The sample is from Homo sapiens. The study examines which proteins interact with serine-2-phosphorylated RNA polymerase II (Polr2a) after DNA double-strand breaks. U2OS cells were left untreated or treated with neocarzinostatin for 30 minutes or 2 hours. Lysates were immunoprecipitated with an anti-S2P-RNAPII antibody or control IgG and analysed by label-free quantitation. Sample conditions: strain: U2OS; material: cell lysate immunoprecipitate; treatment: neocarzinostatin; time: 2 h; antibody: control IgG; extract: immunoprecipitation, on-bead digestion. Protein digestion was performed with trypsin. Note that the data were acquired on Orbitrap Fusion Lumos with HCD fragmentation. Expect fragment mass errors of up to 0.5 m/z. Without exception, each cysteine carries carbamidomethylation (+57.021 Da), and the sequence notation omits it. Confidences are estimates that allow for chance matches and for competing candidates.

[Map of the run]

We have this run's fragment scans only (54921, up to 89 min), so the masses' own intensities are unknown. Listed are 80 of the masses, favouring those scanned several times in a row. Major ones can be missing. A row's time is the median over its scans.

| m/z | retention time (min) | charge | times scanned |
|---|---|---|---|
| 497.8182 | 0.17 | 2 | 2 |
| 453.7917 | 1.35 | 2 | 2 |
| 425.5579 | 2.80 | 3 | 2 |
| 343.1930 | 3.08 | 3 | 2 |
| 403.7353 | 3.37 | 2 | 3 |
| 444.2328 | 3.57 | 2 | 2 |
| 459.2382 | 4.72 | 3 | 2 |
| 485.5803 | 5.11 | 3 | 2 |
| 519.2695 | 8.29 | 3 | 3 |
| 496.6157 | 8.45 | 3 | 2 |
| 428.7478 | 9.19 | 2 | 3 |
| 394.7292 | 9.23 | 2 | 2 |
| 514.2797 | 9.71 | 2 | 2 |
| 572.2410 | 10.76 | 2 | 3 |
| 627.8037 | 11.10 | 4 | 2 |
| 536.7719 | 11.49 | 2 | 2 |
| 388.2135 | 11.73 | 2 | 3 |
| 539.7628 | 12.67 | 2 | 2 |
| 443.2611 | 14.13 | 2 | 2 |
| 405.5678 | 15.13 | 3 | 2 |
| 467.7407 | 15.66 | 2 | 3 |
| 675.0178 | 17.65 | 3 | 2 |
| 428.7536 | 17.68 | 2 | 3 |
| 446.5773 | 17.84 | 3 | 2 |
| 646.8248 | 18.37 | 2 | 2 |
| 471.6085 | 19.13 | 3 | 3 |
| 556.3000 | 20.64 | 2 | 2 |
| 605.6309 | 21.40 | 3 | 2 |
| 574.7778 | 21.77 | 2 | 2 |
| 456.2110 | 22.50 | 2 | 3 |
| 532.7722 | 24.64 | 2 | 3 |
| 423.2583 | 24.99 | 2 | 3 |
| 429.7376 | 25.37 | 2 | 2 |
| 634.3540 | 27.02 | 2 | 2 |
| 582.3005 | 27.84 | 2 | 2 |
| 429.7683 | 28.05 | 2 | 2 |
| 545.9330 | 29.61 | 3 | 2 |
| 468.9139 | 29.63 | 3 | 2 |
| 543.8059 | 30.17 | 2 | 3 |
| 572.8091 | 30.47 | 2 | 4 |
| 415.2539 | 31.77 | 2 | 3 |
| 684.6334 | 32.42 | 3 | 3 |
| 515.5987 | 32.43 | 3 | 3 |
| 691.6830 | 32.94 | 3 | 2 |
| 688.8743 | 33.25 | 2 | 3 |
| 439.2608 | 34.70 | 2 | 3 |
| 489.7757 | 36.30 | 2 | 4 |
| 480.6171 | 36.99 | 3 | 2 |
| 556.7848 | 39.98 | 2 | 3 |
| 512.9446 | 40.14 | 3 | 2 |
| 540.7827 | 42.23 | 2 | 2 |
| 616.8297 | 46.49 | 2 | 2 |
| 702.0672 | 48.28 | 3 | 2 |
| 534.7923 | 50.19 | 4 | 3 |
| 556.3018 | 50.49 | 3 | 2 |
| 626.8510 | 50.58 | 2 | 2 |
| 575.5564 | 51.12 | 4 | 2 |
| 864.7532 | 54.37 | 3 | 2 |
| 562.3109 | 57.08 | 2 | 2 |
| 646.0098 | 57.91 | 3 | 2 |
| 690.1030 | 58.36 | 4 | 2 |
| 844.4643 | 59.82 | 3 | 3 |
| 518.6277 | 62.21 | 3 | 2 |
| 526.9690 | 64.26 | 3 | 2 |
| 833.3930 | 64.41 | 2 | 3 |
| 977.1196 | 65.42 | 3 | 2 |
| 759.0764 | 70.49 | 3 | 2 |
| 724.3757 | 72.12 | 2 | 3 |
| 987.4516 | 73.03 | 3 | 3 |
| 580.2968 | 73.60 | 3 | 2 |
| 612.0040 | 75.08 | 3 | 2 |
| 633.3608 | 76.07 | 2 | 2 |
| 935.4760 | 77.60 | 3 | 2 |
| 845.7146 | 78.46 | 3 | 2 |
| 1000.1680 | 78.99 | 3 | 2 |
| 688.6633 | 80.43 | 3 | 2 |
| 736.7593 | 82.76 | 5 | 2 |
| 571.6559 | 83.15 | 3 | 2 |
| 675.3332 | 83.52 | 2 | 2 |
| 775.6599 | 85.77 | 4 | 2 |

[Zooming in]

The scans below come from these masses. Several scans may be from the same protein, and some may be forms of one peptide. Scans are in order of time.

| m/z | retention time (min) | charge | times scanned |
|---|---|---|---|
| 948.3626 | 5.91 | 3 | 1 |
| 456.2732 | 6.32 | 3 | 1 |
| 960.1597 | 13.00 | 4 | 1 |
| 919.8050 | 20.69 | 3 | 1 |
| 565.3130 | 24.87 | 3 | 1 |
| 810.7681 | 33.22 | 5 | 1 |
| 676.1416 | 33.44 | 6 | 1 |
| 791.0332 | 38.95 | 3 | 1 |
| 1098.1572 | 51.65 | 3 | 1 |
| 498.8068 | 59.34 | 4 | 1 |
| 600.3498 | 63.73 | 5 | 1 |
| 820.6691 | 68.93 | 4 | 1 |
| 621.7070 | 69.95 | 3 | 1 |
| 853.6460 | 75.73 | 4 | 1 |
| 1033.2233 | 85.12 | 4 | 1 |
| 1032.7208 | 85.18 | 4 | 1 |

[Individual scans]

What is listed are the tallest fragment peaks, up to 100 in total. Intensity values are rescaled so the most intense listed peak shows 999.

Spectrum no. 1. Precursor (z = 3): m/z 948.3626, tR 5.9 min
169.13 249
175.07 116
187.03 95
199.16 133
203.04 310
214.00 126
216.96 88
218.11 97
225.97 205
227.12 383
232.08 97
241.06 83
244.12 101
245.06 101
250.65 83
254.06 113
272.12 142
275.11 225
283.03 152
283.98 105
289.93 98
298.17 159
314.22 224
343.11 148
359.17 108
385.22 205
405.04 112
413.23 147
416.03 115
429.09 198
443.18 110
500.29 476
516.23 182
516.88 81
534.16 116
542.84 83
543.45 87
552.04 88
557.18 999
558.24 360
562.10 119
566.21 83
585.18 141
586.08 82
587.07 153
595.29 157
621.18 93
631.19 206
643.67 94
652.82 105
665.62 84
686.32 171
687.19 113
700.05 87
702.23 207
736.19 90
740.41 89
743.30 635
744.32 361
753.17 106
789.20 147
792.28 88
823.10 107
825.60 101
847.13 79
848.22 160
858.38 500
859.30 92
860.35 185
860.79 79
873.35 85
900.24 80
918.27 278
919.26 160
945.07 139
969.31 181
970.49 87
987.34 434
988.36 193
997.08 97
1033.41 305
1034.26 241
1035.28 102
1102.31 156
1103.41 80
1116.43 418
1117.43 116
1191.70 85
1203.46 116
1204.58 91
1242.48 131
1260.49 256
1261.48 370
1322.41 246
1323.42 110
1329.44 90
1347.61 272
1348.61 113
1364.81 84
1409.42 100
Potential peptides: {"APESSDDSEDSSDSSSGSEEDGEGPQGAK": "99%"}
Protein: Treacle protein (TCOF1, Q13428)
Fragment annotation:
557.18: y(6)
743.30: y(8)
858.38: y(9)
500.29: y(5)
987.34: y(10)
1116.43: y(11)
744.32: y(8) 13C
558.24: y(6) 13C
1033.41: b(10)
918.27: b(9)
1347.61: y(14)
1260.49: y(13)
169.13: b(2)
1322.41: b(13)
1034.26: b(10) 13C
275.11: y(3)
702.23: b(7)
385.22: b(4) or y(4)-H2O
988.36: y(10) 13C
686.32: y(7)
919.26: b(9) 13C
298.17: b(3)
1102.31: b(11)-H2O
789.20: b(8)
1242.48: y(13)-H2O
1117.43: y(11) 13C
1203.46: y(12)
1348.61: y(14) 13C
1323.42: b(13) 13C
1409.42: b(14)
218.11: y(2)
859.30: y(9) 13C
1204.58: y(12) 13C
792.28: b(16)++
250.65: y(5)++
1103.41: b(11)-H2O 13C
900.24: b(9)-H2O

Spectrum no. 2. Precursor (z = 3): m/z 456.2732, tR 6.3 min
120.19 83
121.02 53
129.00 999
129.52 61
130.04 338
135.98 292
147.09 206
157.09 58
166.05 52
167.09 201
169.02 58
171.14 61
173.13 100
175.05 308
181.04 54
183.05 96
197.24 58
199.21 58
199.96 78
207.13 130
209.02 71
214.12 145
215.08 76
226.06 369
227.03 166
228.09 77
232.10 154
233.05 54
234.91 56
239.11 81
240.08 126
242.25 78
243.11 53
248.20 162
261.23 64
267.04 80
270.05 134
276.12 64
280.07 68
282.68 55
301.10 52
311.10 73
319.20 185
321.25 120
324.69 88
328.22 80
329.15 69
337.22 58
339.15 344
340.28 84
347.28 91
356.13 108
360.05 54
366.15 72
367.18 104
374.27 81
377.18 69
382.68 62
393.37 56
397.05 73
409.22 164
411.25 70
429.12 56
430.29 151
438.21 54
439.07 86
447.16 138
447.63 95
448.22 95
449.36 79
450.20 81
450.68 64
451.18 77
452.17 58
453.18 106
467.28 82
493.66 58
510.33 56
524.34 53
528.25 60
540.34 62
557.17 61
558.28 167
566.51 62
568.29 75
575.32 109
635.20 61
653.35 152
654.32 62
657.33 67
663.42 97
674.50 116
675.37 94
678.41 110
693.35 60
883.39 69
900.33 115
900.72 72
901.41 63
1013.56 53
Potential peptides: {"KPKLPEVQQATK": "99%"}
Protein: Treacle protein (TCOF1, Q13428)
Fragment annotation:
129.00: y(1)-H2O
226.06: b(2)
147.09: y(1)
319.20: y(3)
558.28: y(5)-NH3
248.20: y(2)
232.10: b(6)+++
430.29: y(4)-NH3
447.16: y(4)
674.50: y(6)
900.33: y(8)
575.32: y(5)
347.28: b(6)++
467.28: b(4)
693.35: b(6)
1013.56: y(9)

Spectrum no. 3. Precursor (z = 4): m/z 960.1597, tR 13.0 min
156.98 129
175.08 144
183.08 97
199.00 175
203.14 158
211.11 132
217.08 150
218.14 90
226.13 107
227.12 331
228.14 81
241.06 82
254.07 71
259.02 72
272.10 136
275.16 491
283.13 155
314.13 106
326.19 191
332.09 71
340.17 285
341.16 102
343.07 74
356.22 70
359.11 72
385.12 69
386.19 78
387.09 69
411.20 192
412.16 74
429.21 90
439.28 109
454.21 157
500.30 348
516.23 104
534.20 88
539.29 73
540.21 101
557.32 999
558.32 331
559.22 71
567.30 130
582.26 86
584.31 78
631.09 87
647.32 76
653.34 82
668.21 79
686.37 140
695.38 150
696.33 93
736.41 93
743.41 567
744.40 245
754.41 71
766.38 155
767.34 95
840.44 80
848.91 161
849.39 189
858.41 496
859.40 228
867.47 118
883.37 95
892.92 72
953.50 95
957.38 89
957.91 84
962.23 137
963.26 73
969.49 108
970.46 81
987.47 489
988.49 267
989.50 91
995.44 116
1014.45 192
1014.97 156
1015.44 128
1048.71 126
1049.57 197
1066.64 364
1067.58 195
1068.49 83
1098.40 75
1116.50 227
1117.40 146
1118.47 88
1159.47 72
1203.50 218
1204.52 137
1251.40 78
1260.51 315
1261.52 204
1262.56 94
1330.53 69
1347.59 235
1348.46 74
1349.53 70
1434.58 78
Relative to scan 1, the neutral mass is about 994.54 Da heavier. Shared peaks include that scan's y(7), y(8), y(9), y(10), y(11), y(12), y(13) and y(14).
Potential peptides: {"LPEVQQATKAPESSDDSEDSSDSSSGSEEDGEGPQGAK": "99%"}
Protein: Treacle protein (TCOF1, Q13428)
Fragment annotation:
557.32: y(6)
743.41: y(8)
858.41: y(9)
275.16: y(3)
987.47: y(10)
1066.64: b(10)
500.30: y(5)
558.32: y(6) 13C
1260.51: y(13)
340.17: b(3)
988.49: y(10) 13C
744.40: y(8) 13C
1347.59: y(14)
859.40: y(9) 13C
1116.50: y(11)
1203.50: y(12)
1261.52: y(13) 13C
1067.58: b(10) 13C
1014.45: b(19)++
848.91: b(16)++
766.38: b(7)
695.38: b(6)
1117.40: y(11) 13C
686.37: y(7)
1204.52: y(12) 13C
211.11: b(2)
567.30: b(5)
867.47: b(8)
995.44: b(9)
439.28: b(4)
969.49: y(10)-H2O
183.08: a(2)
767.34: b(7) 13C
218.14: y(2)
582.26: b(11)++
840.44: y(9)-H2O
1434.58: y(15)
386.19: y(4)-NH3
647.32: b(12)++
1098.40: y(11)-H2O
1348.46: y(14) 13C
1159.47: b(22)++
1330.53: y(14)-NH3

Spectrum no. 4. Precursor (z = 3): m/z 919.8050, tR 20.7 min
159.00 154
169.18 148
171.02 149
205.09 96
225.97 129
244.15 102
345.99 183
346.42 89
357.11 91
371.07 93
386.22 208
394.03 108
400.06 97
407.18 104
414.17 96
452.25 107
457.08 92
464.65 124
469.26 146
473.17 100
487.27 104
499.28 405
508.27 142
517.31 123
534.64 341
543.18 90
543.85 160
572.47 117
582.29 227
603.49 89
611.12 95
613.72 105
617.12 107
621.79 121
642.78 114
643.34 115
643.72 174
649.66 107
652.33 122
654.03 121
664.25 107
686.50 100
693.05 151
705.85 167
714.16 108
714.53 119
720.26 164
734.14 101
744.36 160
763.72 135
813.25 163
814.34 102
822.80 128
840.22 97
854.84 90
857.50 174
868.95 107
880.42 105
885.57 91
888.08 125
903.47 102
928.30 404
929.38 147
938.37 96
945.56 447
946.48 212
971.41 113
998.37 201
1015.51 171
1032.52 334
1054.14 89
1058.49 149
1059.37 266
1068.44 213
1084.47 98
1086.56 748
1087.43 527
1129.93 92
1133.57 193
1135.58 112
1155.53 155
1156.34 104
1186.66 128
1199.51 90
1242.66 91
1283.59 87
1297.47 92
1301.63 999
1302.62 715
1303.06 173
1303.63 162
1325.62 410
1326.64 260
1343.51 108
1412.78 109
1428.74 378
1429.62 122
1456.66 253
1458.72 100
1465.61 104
Potential peptides: {"RTQPSSGVDSAVGTLPATSPQSTSVQAK": "99%"}
Protein: Treacle protein (TCOF1, Q13428)
Fragment annotation:
1301.63: y(13)
1086.56: b(11)
1302.62: y(13) 13C
1087.43: b(11) 13C
945.56: y(9)
1325.62: b(14)-H2O
928.30: b(9)
1032.52: y(10)
1326.64: b(14)-H2O 13C
1456.66: b(15)
946.48: y(9) 13C
386.22: b(3)
1133.57: y(11)
1015.51: b(10)
543.85: b(11)++
1058.49: a(11)
929.38: b(9) 13C
508.27: b(10)++
1186.66: y(25)++ or y(12)-H2O
621.79: b(13)++
407.18: b(8)++
1242.66: b(13)
1054.14: b(22)-H2O++

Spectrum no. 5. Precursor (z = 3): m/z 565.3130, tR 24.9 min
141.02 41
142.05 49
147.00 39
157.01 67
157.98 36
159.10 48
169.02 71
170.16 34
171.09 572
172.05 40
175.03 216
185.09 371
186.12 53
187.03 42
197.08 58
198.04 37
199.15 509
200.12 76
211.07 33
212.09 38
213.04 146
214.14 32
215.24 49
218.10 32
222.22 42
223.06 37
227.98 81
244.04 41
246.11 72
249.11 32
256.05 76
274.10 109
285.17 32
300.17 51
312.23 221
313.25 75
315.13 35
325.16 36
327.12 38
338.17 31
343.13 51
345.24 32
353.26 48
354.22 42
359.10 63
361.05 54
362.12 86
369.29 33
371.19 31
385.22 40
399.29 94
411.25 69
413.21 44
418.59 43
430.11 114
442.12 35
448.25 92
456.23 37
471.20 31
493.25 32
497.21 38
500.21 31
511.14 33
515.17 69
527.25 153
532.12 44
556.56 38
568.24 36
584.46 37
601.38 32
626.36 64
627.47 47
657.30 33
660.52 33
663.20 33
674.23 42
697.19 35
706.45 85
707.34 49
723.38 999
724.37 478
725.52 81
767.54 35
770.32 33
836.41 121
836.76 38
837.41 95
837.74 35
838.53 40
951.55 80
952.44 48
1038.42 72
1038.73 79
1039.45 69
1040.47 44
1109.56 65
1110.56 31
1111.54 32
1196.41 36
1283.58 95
Potential peptides: {"VVLVSSASDIPVQSHR": "99%"}
Protein: Utrophin (UTRN, P46939)
Fragment annotation:
723.38: y(6)
171.09: a(2)
199.15: b(2)
724.37: y(6) 13C
312.23: y(2) or b(3)
175.03: y(1)
527.25: y(4)
836.41: y(7)
430.11: b(9)++
1283.58: y(12)
399.29: y(3)
362.12: y(6)++
706.45: y(6)-NH3
951.55: y(8)
1038.42: y(9)
411.25: b(4)
1109.56: y(10)
626.36: y(5)
707.34: y(6)-NH3 13C
952.44: y(8) 13C
1110.56: y(10) 13C

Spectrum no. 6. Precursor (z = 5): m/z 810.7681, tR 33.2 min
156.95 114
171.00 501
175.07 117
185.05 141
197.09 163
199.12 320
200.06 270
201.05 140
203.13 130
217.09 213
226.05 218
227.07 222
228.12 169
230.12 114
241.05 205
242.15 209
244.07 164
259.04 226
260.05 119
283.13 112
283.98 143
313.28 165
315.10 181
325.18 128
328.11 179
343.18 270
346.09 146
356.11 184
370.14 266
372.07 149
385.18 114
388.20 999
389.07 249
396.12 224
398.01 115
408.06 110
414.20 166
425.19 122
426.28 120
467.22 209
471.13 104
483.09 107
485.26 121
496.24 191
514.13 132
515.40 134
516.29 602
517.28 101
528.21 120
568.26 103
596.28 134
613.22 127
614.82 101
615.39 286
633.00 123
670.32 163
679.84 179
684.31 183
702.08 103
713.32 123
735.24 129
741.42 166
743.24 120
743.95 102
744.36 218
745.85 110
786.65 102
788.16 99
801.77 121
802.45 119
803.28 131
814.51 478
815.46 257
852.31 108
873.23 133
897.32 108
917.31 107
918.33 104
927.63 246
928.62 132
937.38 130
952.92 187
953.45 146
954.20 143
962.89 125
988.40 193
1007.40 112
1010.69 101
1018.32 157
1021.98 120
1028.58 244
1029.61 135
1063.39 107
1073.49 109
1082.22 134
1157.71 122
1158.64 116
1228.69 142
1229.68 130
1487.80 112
Potential peptides: {"AVATAAQAQTGPEEDSGSSEEESDSEEEAETLAQVKPSGK": "99%"}
Protein: Treacle protein (TCOF1, Q13428)
Fragment annotation:
388.20: y(4)
516.29: y(5)
171.00: b(2)
814.51: y(8)
615.39: y(6)
343.18: b(4)
815.46: y(8) 13C
389.07: y(4) 13C
927.63: y(9)
1028.58: y(10)
467.22: b(6)-H2O
242.15: b(3)
684.31: b(8)
414.20: b(5)
953.45: b(11)-NH3 or y(18)++
1228.69: y(12)
1029.61: y(10) 13C
1082.22: y(20)++
596.28: b(7)-NH3
928.62: y(9) 13C
1229.68: y(12) 13C
325.18: b(4)-H2O
1157.71: y(11)
485.26: b(6)
517.28: y(5) 13C

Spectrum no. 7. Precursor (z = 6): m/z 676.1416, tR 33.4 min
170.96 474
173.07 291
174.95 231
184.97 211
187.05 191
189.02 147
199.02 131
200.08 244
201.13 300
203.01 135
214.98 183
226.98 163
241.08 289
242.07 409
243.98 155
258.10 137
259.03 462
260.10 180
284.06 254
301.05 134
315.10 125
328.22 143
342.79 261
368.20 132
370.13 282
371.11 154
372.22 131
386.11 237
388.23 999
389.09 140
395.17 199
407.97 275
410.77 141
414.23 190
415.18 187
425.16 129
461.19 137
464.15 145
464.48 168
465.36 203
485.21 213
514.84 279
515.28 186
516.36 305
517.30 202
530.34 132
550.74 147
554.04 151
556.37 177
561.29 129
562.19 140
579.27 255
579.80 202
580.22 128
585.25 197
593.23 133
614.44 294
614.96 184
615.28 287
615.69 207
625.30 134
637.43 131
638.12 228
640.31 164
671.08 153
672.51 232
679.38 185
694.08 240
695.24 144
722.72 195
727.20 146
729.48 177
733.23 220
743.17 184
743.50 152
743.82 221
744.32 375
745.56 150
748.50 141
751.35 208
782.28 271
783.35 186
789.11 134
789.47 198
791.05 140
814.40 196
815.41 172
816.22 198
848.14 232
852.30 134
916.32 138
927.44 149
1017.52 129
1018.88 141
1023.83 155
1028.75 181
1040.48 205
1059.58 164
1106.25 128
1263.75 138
Potential peptides: {"AVATAAQAQTGPEEDSGSSEEESDSEEEAETLAQVKPSGK via the M+2 peak": "90%"}
Protein: Treacle protein (TCOF1, Q13428)
Fragment annotation:
388.23: y(4)
170.96: b(2)
259.03: y(5)++
242.07: b(3)
744.32: y(14)++
516.36: y(5)
485.21: b(6)
814.40: y(8)
414.23: b(5)
743.17: y(7)
927.44: y(9)
389.09: y(4) 13C

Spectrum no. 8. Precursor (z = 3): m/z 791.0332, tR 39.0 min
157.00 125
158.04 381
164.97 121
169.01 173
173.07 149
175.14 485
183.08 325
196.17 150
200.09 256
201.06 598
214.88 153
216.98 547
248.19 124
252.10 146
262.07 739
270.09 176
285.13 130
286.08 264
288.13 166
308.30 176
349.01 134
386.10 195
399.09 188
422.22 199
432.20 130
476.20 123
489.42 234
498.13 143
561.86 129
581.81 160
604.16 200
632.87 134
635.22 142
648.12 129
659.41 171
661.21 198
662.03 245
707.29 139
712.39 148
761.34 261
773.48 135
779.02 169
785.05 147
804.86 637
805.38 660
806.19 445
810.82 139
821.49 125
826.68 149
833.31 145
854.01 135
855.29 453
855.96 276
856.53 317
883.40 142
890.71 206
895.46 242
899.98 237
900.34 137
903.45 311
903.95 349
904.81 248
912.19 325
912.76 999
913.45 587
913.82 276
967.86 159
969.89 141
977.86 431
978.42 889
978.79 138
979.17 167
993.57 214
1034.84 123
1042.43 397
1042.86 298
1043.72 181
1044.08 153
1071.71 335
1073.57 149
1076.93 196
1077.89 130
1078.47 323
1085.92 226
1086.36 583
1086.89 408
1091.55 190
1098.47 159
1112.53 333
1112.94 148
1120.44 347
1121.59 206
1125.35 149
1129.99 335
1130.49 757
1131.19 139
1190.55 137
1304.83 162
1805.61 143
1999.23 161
Potential peptides: {"LSSEMNTSTVNSAREELMESR": "99%"}
Protein: Lamin-B1 (LMNB1, P20700)
Fragment annotation:
912.76: y(16)++
978.42: y(17)++
262.07: y(2)
805.38: y(14)++
201.06: b(2)
1086.36: y(19)++
175.14: y(1)
855.29: y(15)++
1042.43: y(18)++
1120.44: y(9)
1129.99: y(20)++
183.08: b(2)-H2O
761.34: y(13)++
662.03: b(13)++ or b(6)
1121.59: y(9) 13C
604.16: y(10)++
661.21: y(11)++
399.09: b(4)-H2O
270.09: b(3)-H2O
288.13: b(3)
196.17: y(3)++
173.07: a(2)
785.05: precursor-H2O+++
833.31: b(8)-NH3
635.22: y(5)
157.00: y(1)-H2O

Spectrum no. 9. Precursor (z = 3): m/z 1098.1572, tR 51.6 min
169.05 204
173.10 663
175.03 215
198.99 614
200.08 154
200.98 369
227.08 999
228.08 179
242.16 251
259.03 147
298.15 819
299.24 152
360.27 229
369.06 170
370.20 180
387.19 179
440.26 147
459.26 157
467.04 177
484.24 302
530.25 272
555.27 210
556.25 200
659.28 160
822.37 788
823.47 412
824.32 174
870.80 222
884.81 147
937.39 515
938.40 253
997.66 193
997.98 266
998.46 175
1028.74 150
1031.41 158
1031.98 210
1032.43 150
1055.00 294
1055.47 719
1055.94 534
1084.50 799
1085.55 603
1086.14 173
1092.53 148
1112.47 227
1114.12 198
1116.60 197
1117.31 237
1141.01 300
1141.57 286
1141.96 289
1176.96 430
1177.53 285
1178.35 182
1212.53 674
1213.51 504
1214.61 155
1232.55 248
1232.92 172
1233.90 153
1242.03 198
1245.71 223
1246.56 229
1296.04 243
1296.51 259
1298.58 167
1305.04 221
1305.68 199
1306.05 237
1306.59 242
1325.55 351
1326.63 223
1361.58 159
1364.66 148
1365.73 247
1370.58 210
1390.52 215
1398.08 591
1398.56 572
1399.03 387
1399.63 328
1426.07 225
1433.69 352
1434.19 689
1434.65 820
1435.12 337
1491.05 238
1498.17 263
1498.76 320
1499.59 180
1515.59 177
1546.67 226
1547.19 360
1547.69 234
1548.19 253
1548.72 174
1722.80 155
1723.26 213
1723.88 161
Potential peptides: {"AEPEAGEEQAGDDRDSGGPVLQFDYEAVANR": "99%"}
Protein: Ribosomal RNA processing protein 1 homolog A (RRP1, P56182)
Fragment annotation:
298.15: b(3)
1084.50: y(9)
822.37: y(7)
1055.47: y(19)++
1212.53: y(10)
173.10: a(2)
1085.55: y(9) 13C
1398.08: y(26)++
937.39: y(8)
1213.51: y(10) 13C
1176.96: y(22)++
823.47: y(7) 13C
200.98: b(2)
1547.19: y(29)++
1433.69: y(27)++
1325.55: y(11)
1141.01: y(21)++
530.25: y(5)
997.98: y(18)++
1498.17: y(28)++
938.40: y(8) 13C
360.27: y(3)
1112.47: y(20)++
1326.63: y(11) 13C
1305.04: y(24)++
175.03: y(1)
555.27: b(6)
659.28: y(6)
459.26: y(4)
1722.80: y(16)

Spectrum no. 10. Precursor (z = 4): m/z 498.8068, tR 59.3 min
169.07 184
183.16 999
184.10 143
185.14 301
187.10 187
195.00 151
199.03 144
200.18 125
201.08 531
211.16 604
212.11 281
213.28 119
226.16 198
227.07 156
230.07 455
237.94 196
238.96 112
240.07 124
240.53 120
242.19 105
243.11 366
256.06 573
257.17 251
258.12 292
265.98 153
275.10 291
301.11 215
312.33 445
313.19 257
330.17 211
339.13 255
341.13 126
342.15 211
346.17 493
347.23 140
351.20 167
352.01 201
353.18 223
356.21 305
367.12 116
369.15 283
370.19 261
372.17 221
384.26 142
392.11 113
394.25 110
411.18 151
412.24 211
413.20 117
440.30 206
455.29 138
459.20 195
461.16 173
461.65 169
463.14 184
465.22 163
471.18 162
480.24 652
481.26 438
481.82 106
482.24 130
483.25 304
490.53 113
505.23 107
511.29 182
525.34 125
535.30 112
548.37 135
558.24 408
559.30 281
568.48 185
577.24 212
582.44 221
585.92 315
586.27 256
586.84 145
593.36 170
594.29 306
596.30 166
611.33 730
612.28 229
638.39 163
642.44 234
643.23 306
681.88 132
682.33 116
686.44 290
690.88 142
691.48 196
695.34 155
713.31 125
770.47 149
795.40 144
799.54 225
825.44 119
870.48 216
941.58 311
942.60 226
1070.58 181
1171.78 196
Potential peptides: {"KNPASLPLTQAALKVLAQK via the M+1 peak": "99%"}
Protein: Treacle protein (TCOF1, Q13428)
Fragment annotation:
611.33: b(6)
480.24: b(5)-H2O
346.17: y(3)
230.07: y(4)++
558.24: y(5)
243.11: b(2)
585.92: y(11)++
941.58: y(9)
594.29: b(6)-NH3
258.12: y(2)-NH3
275.10: y(2)
686.44: y(6)
642.44: y(12)++
612.28: b(6) 13C
942.60: y(9) 13C
799.54: y(7)
870.48: y(8)
459.20: y(4)
471.18: y(9)++
411.18: b(4)
690.88: y(13)++
535.30: y(10)++

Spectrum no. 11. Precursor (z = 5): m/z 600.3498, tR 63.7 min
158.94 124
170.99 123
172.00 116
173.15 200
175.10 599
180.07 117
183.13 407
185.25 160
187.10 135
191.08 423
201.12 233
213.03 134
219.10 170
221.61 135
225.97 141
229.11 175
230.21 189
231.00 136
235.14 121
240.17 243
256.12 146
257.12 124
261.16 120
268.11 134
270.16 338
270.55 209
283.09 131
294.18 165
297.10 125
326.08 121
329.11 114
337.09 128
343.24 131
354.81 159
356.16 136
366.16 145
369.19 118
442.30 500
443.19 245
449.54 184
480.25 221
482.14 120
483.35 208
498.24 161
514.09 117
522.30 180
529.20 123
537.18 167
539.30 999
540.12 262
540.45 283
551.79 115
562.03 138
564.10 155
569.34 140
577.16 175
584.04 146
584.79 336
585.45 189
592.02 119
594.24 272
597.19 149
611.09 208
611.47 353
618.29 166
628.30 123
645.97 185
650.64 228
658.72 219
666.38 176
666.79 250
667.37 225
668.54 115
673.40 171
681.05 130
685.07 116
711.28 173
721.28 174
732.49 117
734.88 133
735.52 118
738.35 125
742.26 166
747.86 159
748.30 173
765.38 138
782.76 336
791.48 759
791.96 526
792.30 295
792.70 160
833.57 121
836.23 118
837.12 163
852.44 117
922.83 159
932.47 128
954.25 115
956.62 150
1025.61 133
Potential peptides: {"KNPASLPLTQAALKVLAQKASEAQPPVAR": "99%"}
Protein: Treacle protein (TCOF1, Q13428)
Fragment annotation:
539.30: y(5)
175.10: y(1)
442.30: y(4)
611.47: b(6)
270.16: y(5)++
782.76: y(15)++
540.12: y(5) 13C
667.37: y(6)
480.25: b(5)-H2O
522.30: y(5)-NH3 or y(15)+++
229.11: y(2)-NH3
498.24: b(5)
354.81: b(7)++
1025.61: y(10)
738.35: y(7)
668.54: y(6) 13C

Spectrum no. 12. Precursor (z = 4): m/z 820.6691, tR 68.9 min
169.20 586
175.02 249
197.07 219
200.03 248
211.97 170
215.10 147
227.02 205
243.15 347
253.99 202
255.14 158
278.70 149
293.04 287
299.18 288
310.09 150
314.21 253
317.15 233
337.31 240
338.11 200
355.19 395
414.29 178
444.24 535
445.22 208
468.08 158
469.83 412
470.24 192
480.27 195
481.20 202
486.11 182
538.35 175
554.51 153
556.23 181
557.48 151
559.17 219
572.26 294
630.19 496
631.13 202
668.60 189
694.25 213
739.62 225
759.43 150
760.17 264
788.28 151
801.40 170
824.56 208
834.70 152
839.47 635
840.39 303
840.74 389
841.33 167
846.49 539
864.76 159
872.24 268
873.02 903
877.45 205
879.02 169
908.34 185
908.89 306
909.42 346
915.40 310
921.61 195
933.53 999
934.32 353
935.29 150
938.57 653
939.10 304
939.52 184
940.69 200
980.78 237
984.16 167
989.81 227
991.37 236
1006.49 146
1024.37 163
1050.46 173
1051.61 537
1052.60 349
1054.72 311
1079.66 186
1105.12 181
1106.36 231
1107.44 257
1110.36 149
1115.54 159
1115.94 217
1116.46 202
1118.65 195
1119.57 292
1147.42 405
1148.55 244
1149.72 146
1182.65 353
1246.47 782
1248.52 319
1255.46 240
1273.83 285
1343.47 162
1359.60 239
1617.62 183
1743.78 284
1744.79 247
Potential peptides: no confident match

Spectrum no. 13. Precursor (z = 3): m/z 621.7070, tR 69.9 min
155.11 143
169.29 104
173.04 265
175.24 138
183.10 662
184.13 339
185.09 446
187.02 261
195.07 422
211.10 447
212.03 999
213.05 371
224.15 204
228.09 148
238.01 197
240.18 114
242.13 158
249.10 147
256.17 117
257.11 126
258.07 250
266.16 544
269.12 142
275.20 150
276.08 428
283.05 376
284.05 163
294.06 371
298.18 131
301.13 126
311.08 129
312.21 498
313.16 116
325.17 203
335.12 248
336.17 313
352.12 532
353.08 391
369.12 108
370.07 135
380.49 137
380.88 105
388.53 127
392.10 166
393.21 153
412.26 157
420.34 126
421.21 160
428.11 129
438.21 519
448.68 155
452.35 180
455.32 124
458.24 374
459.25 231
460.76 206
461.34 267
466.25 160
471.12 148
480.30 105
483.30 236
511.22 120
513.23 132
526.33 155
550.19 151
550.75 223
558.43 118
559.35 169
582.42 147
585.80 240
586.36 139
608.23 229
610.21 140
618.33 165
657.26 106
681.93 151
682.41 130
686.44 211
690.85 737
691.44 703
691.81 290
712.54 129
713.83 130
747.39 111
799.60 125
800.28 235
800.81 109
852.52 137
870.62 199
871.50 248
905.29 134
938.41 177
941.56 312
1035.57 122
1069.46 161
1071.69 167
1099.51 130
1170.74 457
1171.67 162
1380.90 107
Potential peptides: {"NPASLPLTQAALKVLAQK": "99%"}
Protein: Treacle protein (TCOF1, Q13428)
Fragment annotation:
212.03: b(2)
690.85: y(13)++
352.12: b(4)-H2O
1170.74: y(11)
195.07: b(2)-NH3
283.05: b(3)
941.56: y(9)
258.07: y(2)-NH3
585.80: y(11)++
483.30: b(5)
686.44: y(6)
870.62: y(8)
1171.67: y(11) 13C
1069.46: y(10)
466.25: b(5)-NH3
275.20: y(2)
471.12: y(9)++
852.52: y(8)-H2O
370.07: b(4)
257.11: y(2)-H2O
799.60: y(7)
558.43: y(5)
747.39: y(14)++
1380.90: y(13)

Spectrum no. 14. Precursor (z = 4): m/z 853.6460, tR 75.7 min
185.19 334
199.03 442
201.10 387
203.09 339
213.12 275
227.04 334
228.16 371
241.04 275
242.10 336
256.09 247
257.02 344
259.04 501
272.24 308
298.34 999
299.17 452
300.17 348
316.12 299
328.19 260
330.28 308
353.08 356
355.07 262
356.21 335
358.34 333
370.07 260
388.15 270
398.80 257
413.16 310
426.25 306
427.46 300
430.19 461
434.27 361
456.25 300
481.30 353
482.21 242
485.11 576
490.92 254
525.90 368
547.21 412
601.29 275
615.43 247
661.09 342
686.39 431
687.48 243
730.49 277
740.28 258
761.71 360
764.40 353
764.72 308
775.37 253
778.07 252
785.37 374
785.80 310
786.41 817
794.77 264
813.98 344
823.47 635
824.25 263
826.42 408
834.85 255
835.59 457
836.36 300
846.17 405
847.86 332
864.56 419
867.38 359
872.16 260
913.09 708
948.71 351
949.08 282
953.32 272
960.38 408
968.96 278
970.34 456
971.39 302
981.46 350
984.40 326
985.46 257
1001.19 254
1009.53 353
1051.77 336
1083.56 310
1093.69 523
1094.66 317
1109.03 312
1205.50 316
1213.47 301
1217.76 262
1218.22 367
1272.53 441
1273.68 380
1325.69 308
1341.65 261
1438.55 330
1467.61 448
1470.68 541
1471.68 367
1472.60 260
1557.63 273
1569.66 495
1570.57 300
Potential peptides: {"TTIPEEEEEEEEAAGVVVEEELFHQQGTPR": "99%"}
Protein: Lamin-B1 (LMNB1, P20700)
Fragment annotation:
913.09: y(16)++
823.47: y(7)
1470.68: y(12)
1569.66: y(13)
430.19: y(4)
970.34: y(8)
686.39: y(6)
1471.68: y(12) 13C
948.71: y(17)++
203.09: b(2)
984.40: y(18)++
413.16: b(4)
1083.56: y(9)
272.24: y(2)
1570.57: y(13) 13C
316.12: b(3)
953.32: y(8)-NH3
355.07: y(3)-H2O
1341.65: y(11)
834.85: y(14)++
687.48: y(6) 13C

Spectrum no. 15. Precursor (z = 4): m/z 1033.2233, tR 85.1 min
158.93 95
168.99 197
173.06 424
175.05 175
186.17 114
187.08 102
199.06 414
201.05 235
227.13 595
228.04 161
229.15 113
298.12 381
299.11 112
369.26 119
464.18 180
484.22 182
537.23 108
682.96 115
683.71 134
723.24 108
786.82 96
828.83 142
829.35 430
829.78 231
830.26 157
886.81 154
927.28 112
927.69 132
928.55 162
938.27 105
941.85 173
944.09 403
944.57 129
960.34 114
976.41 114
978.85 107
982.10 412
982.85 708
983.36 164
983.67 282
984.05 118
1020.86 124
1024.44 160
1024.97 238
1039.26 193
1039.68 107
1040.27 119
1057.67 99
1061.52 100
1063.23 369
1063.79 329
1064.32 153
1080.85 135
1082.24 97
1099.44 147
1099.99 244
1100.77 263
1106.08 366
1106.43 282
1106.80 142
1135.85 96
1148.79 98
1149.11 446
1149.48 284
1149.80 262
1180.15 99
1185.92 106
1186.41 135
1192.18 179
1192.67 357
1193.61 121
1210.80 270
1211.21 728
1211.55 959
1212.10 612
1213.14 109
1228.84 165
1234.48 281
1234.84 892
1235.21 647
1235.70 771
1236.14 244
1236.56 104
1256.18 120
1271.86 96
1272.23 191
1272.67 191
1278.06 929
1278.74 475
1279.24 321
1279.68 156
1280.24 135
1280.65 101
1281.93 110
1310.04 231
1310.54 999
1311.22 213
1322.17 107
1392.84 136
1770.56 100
Potential peptides: {"AEPEAGEEQAGDDRDSGGPVLQFDYEAVANRLFEMASR via the M+3 peak": "55%", "AEPEAGEEQAGDDRDSGGPVLQFDYEAVAN[Deamidated]RLFEMASR via the M+2 peak": "30%"}
A deamidated peptide is hard to tell from a heavier isotope of the unmodified one.
Protein: Ribosomal RNA processing protein 1 homolog A (RRP1, P56182)
Fragment annotation for the first candidate:
829.35: b(16)++
173.06: a(2)
982.10: y(26)+++
298.12: b(3)
1063.23: y(29)+++
1234.48: y(34)+++
1210.80: y(33)+++
201.05: b(2)
1039.26: y(28)+++
464.18: y(4)
175.05: y(1)
682.96: y(12)++
537.23: b(6)-H2O
723.24: y(6)-NH3
1148.79: y(31)+++

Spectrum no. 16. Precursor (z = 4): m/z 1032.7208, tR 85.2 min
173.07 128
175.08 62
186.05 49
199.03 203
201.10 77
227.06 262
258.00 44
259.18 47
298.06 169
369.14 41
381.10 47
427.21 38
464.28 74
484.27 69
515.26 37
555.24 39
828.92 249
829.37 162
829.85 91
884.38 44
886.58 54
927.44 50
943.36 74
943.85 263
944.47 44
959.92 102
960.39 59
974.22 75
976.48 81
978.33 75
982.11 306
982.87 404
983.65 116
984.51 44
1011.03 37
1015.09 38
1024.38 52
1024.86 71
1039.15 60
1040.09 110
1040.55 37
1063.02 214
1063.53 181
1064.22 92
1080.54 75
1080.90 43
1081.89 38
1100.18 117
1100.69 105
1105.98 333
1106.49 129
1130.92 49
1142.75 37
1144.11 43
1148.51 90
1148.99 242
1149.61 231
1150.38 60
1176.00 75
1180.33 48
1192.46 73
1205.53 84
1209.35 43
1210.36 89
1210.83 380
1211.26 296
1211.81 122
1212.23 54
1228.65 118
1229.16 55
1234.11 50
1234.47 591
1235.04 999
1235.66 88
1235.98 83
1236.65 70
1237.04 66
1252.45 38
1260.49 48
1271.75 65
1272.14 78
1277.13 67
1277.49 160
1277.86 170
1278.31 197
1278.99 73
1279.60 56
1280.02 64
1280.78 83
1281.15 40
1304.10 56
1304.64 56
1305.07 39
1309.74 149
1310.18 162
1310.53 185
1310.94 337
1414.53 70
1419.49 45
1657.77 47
Potential peptides: {"AEPEAGEEQAGDDRDSGGPVLQFDYEAVANRLFEMASR via the M+1 peak": "75%", "AEPEAGEEQAGDDRDSGGPVLQ[Deamidated]FDYEAVANRLFEMASR": "5%"}
Protein: Ribosomal RNA processing protein 1 homolog A (RRP1, P56182)
Fragment annotation for the first candidate:
1234.47: y(34)+++
1210.83: y(33)+++
1105.98: y(30)+++
982.11: y(26)+++
943.85: y(25)+++
828.92: y(14)++
1063.02: y(29)+++
298.06: b(3)
1277.49: y(35)+++
1309.74: y(36)+++
1106.49: y(9)-NH3
173.07: a(2)
959.92: y(16)++
201.10: b(2)
1080.54: y(18)++
464.28: y(4)
175.08: y(1)
555.24: b(6)
427.21: b(4)

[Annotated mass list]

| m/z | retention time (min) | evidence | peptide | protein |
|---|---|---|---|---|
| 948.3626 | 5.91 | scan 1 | APESSDDSEDSSDSSSGSEEDGEGPQGAK | TCOF1 |
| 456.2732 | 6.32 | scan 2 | KPKLPEVQQATK | TCOF1 |
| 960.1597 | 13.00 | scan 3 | LPEVQQATKAPESSDDSEDSSDSSSGSEEDGEGPQGAK | TCOF1 |
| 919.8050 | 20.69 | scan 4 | RTQPSSGVDSAVGTLPATSPQSTSVQAK | TCOF1 |
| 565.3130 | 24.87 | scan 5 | VVLVSSASDIPVQSHR | UTRN |
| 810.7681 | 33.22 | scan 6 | AVATAAQAQTGPEEDSGSSEEESDSEEEAETLAQVKPSGK | TCOF1 |
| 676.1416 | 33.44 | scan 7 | AVATAAQAQTGPEEDSGSSEEESDSEEEAETLAQVKPSGK via the M+2 peak | TCOF1 |
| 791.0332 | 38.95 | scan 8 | LSSEMNTSTVNSAREELMESR | LMNB1 |
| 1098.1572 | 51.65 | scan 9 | AEPEAGEEQAGDDRDSGGPVLQFDYEAVANR | RRP1 |
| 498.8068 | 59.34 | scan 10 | KNPASLPLTQAALKVLAQK via the M+1 peak | TCOF1 |
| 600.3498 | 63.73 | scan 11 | KNPASLPLTQAALKVLAQKASEAQPPVAR | TCOF1 |
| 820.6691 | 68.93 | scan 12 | not assigned | - |
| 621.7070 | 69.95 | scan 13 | NPASLPLTQAALKVLAQK | TCOF1 |
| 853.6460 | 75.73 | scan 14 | TTIPEEEEEEEEAAGVVVEEELFHQQGTPR | LMNB1 |
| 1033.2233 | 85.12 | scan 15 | AEPEAGEEQAGDDRDSGGPVLQFDYEAVANRLFEMASR via the M+3 peak (uncertain) | RRP1 |
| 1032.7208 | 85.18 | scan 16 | AEPEAGEEQAGDDRDSGGPVLQFDYEAVANRLFEMASR via the M+1 peak (modification uncertain) | RRP1 |

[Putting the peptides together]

- Scans 1, 2, 3, 4, 6, 7, 10, 11 and 13: 8 peptides of Treacle protein (TCOF1, Q13428). These scans cover residues 853-892, 1065-1120 and 1127-1167 of its 1488 residues.
- Scans 8 and 14: 2 peptides of Lamin-B1 (LMNB1, P20700). These scans cover residues 277-297 and 548-577 of its 586 residues.
- Scans 9, 15 and 16: 2 peptides of Ribosomal RNA processing protein 1 homolog A (RRP1, P56182). These scans cover residues 276-313 of its 461 residues.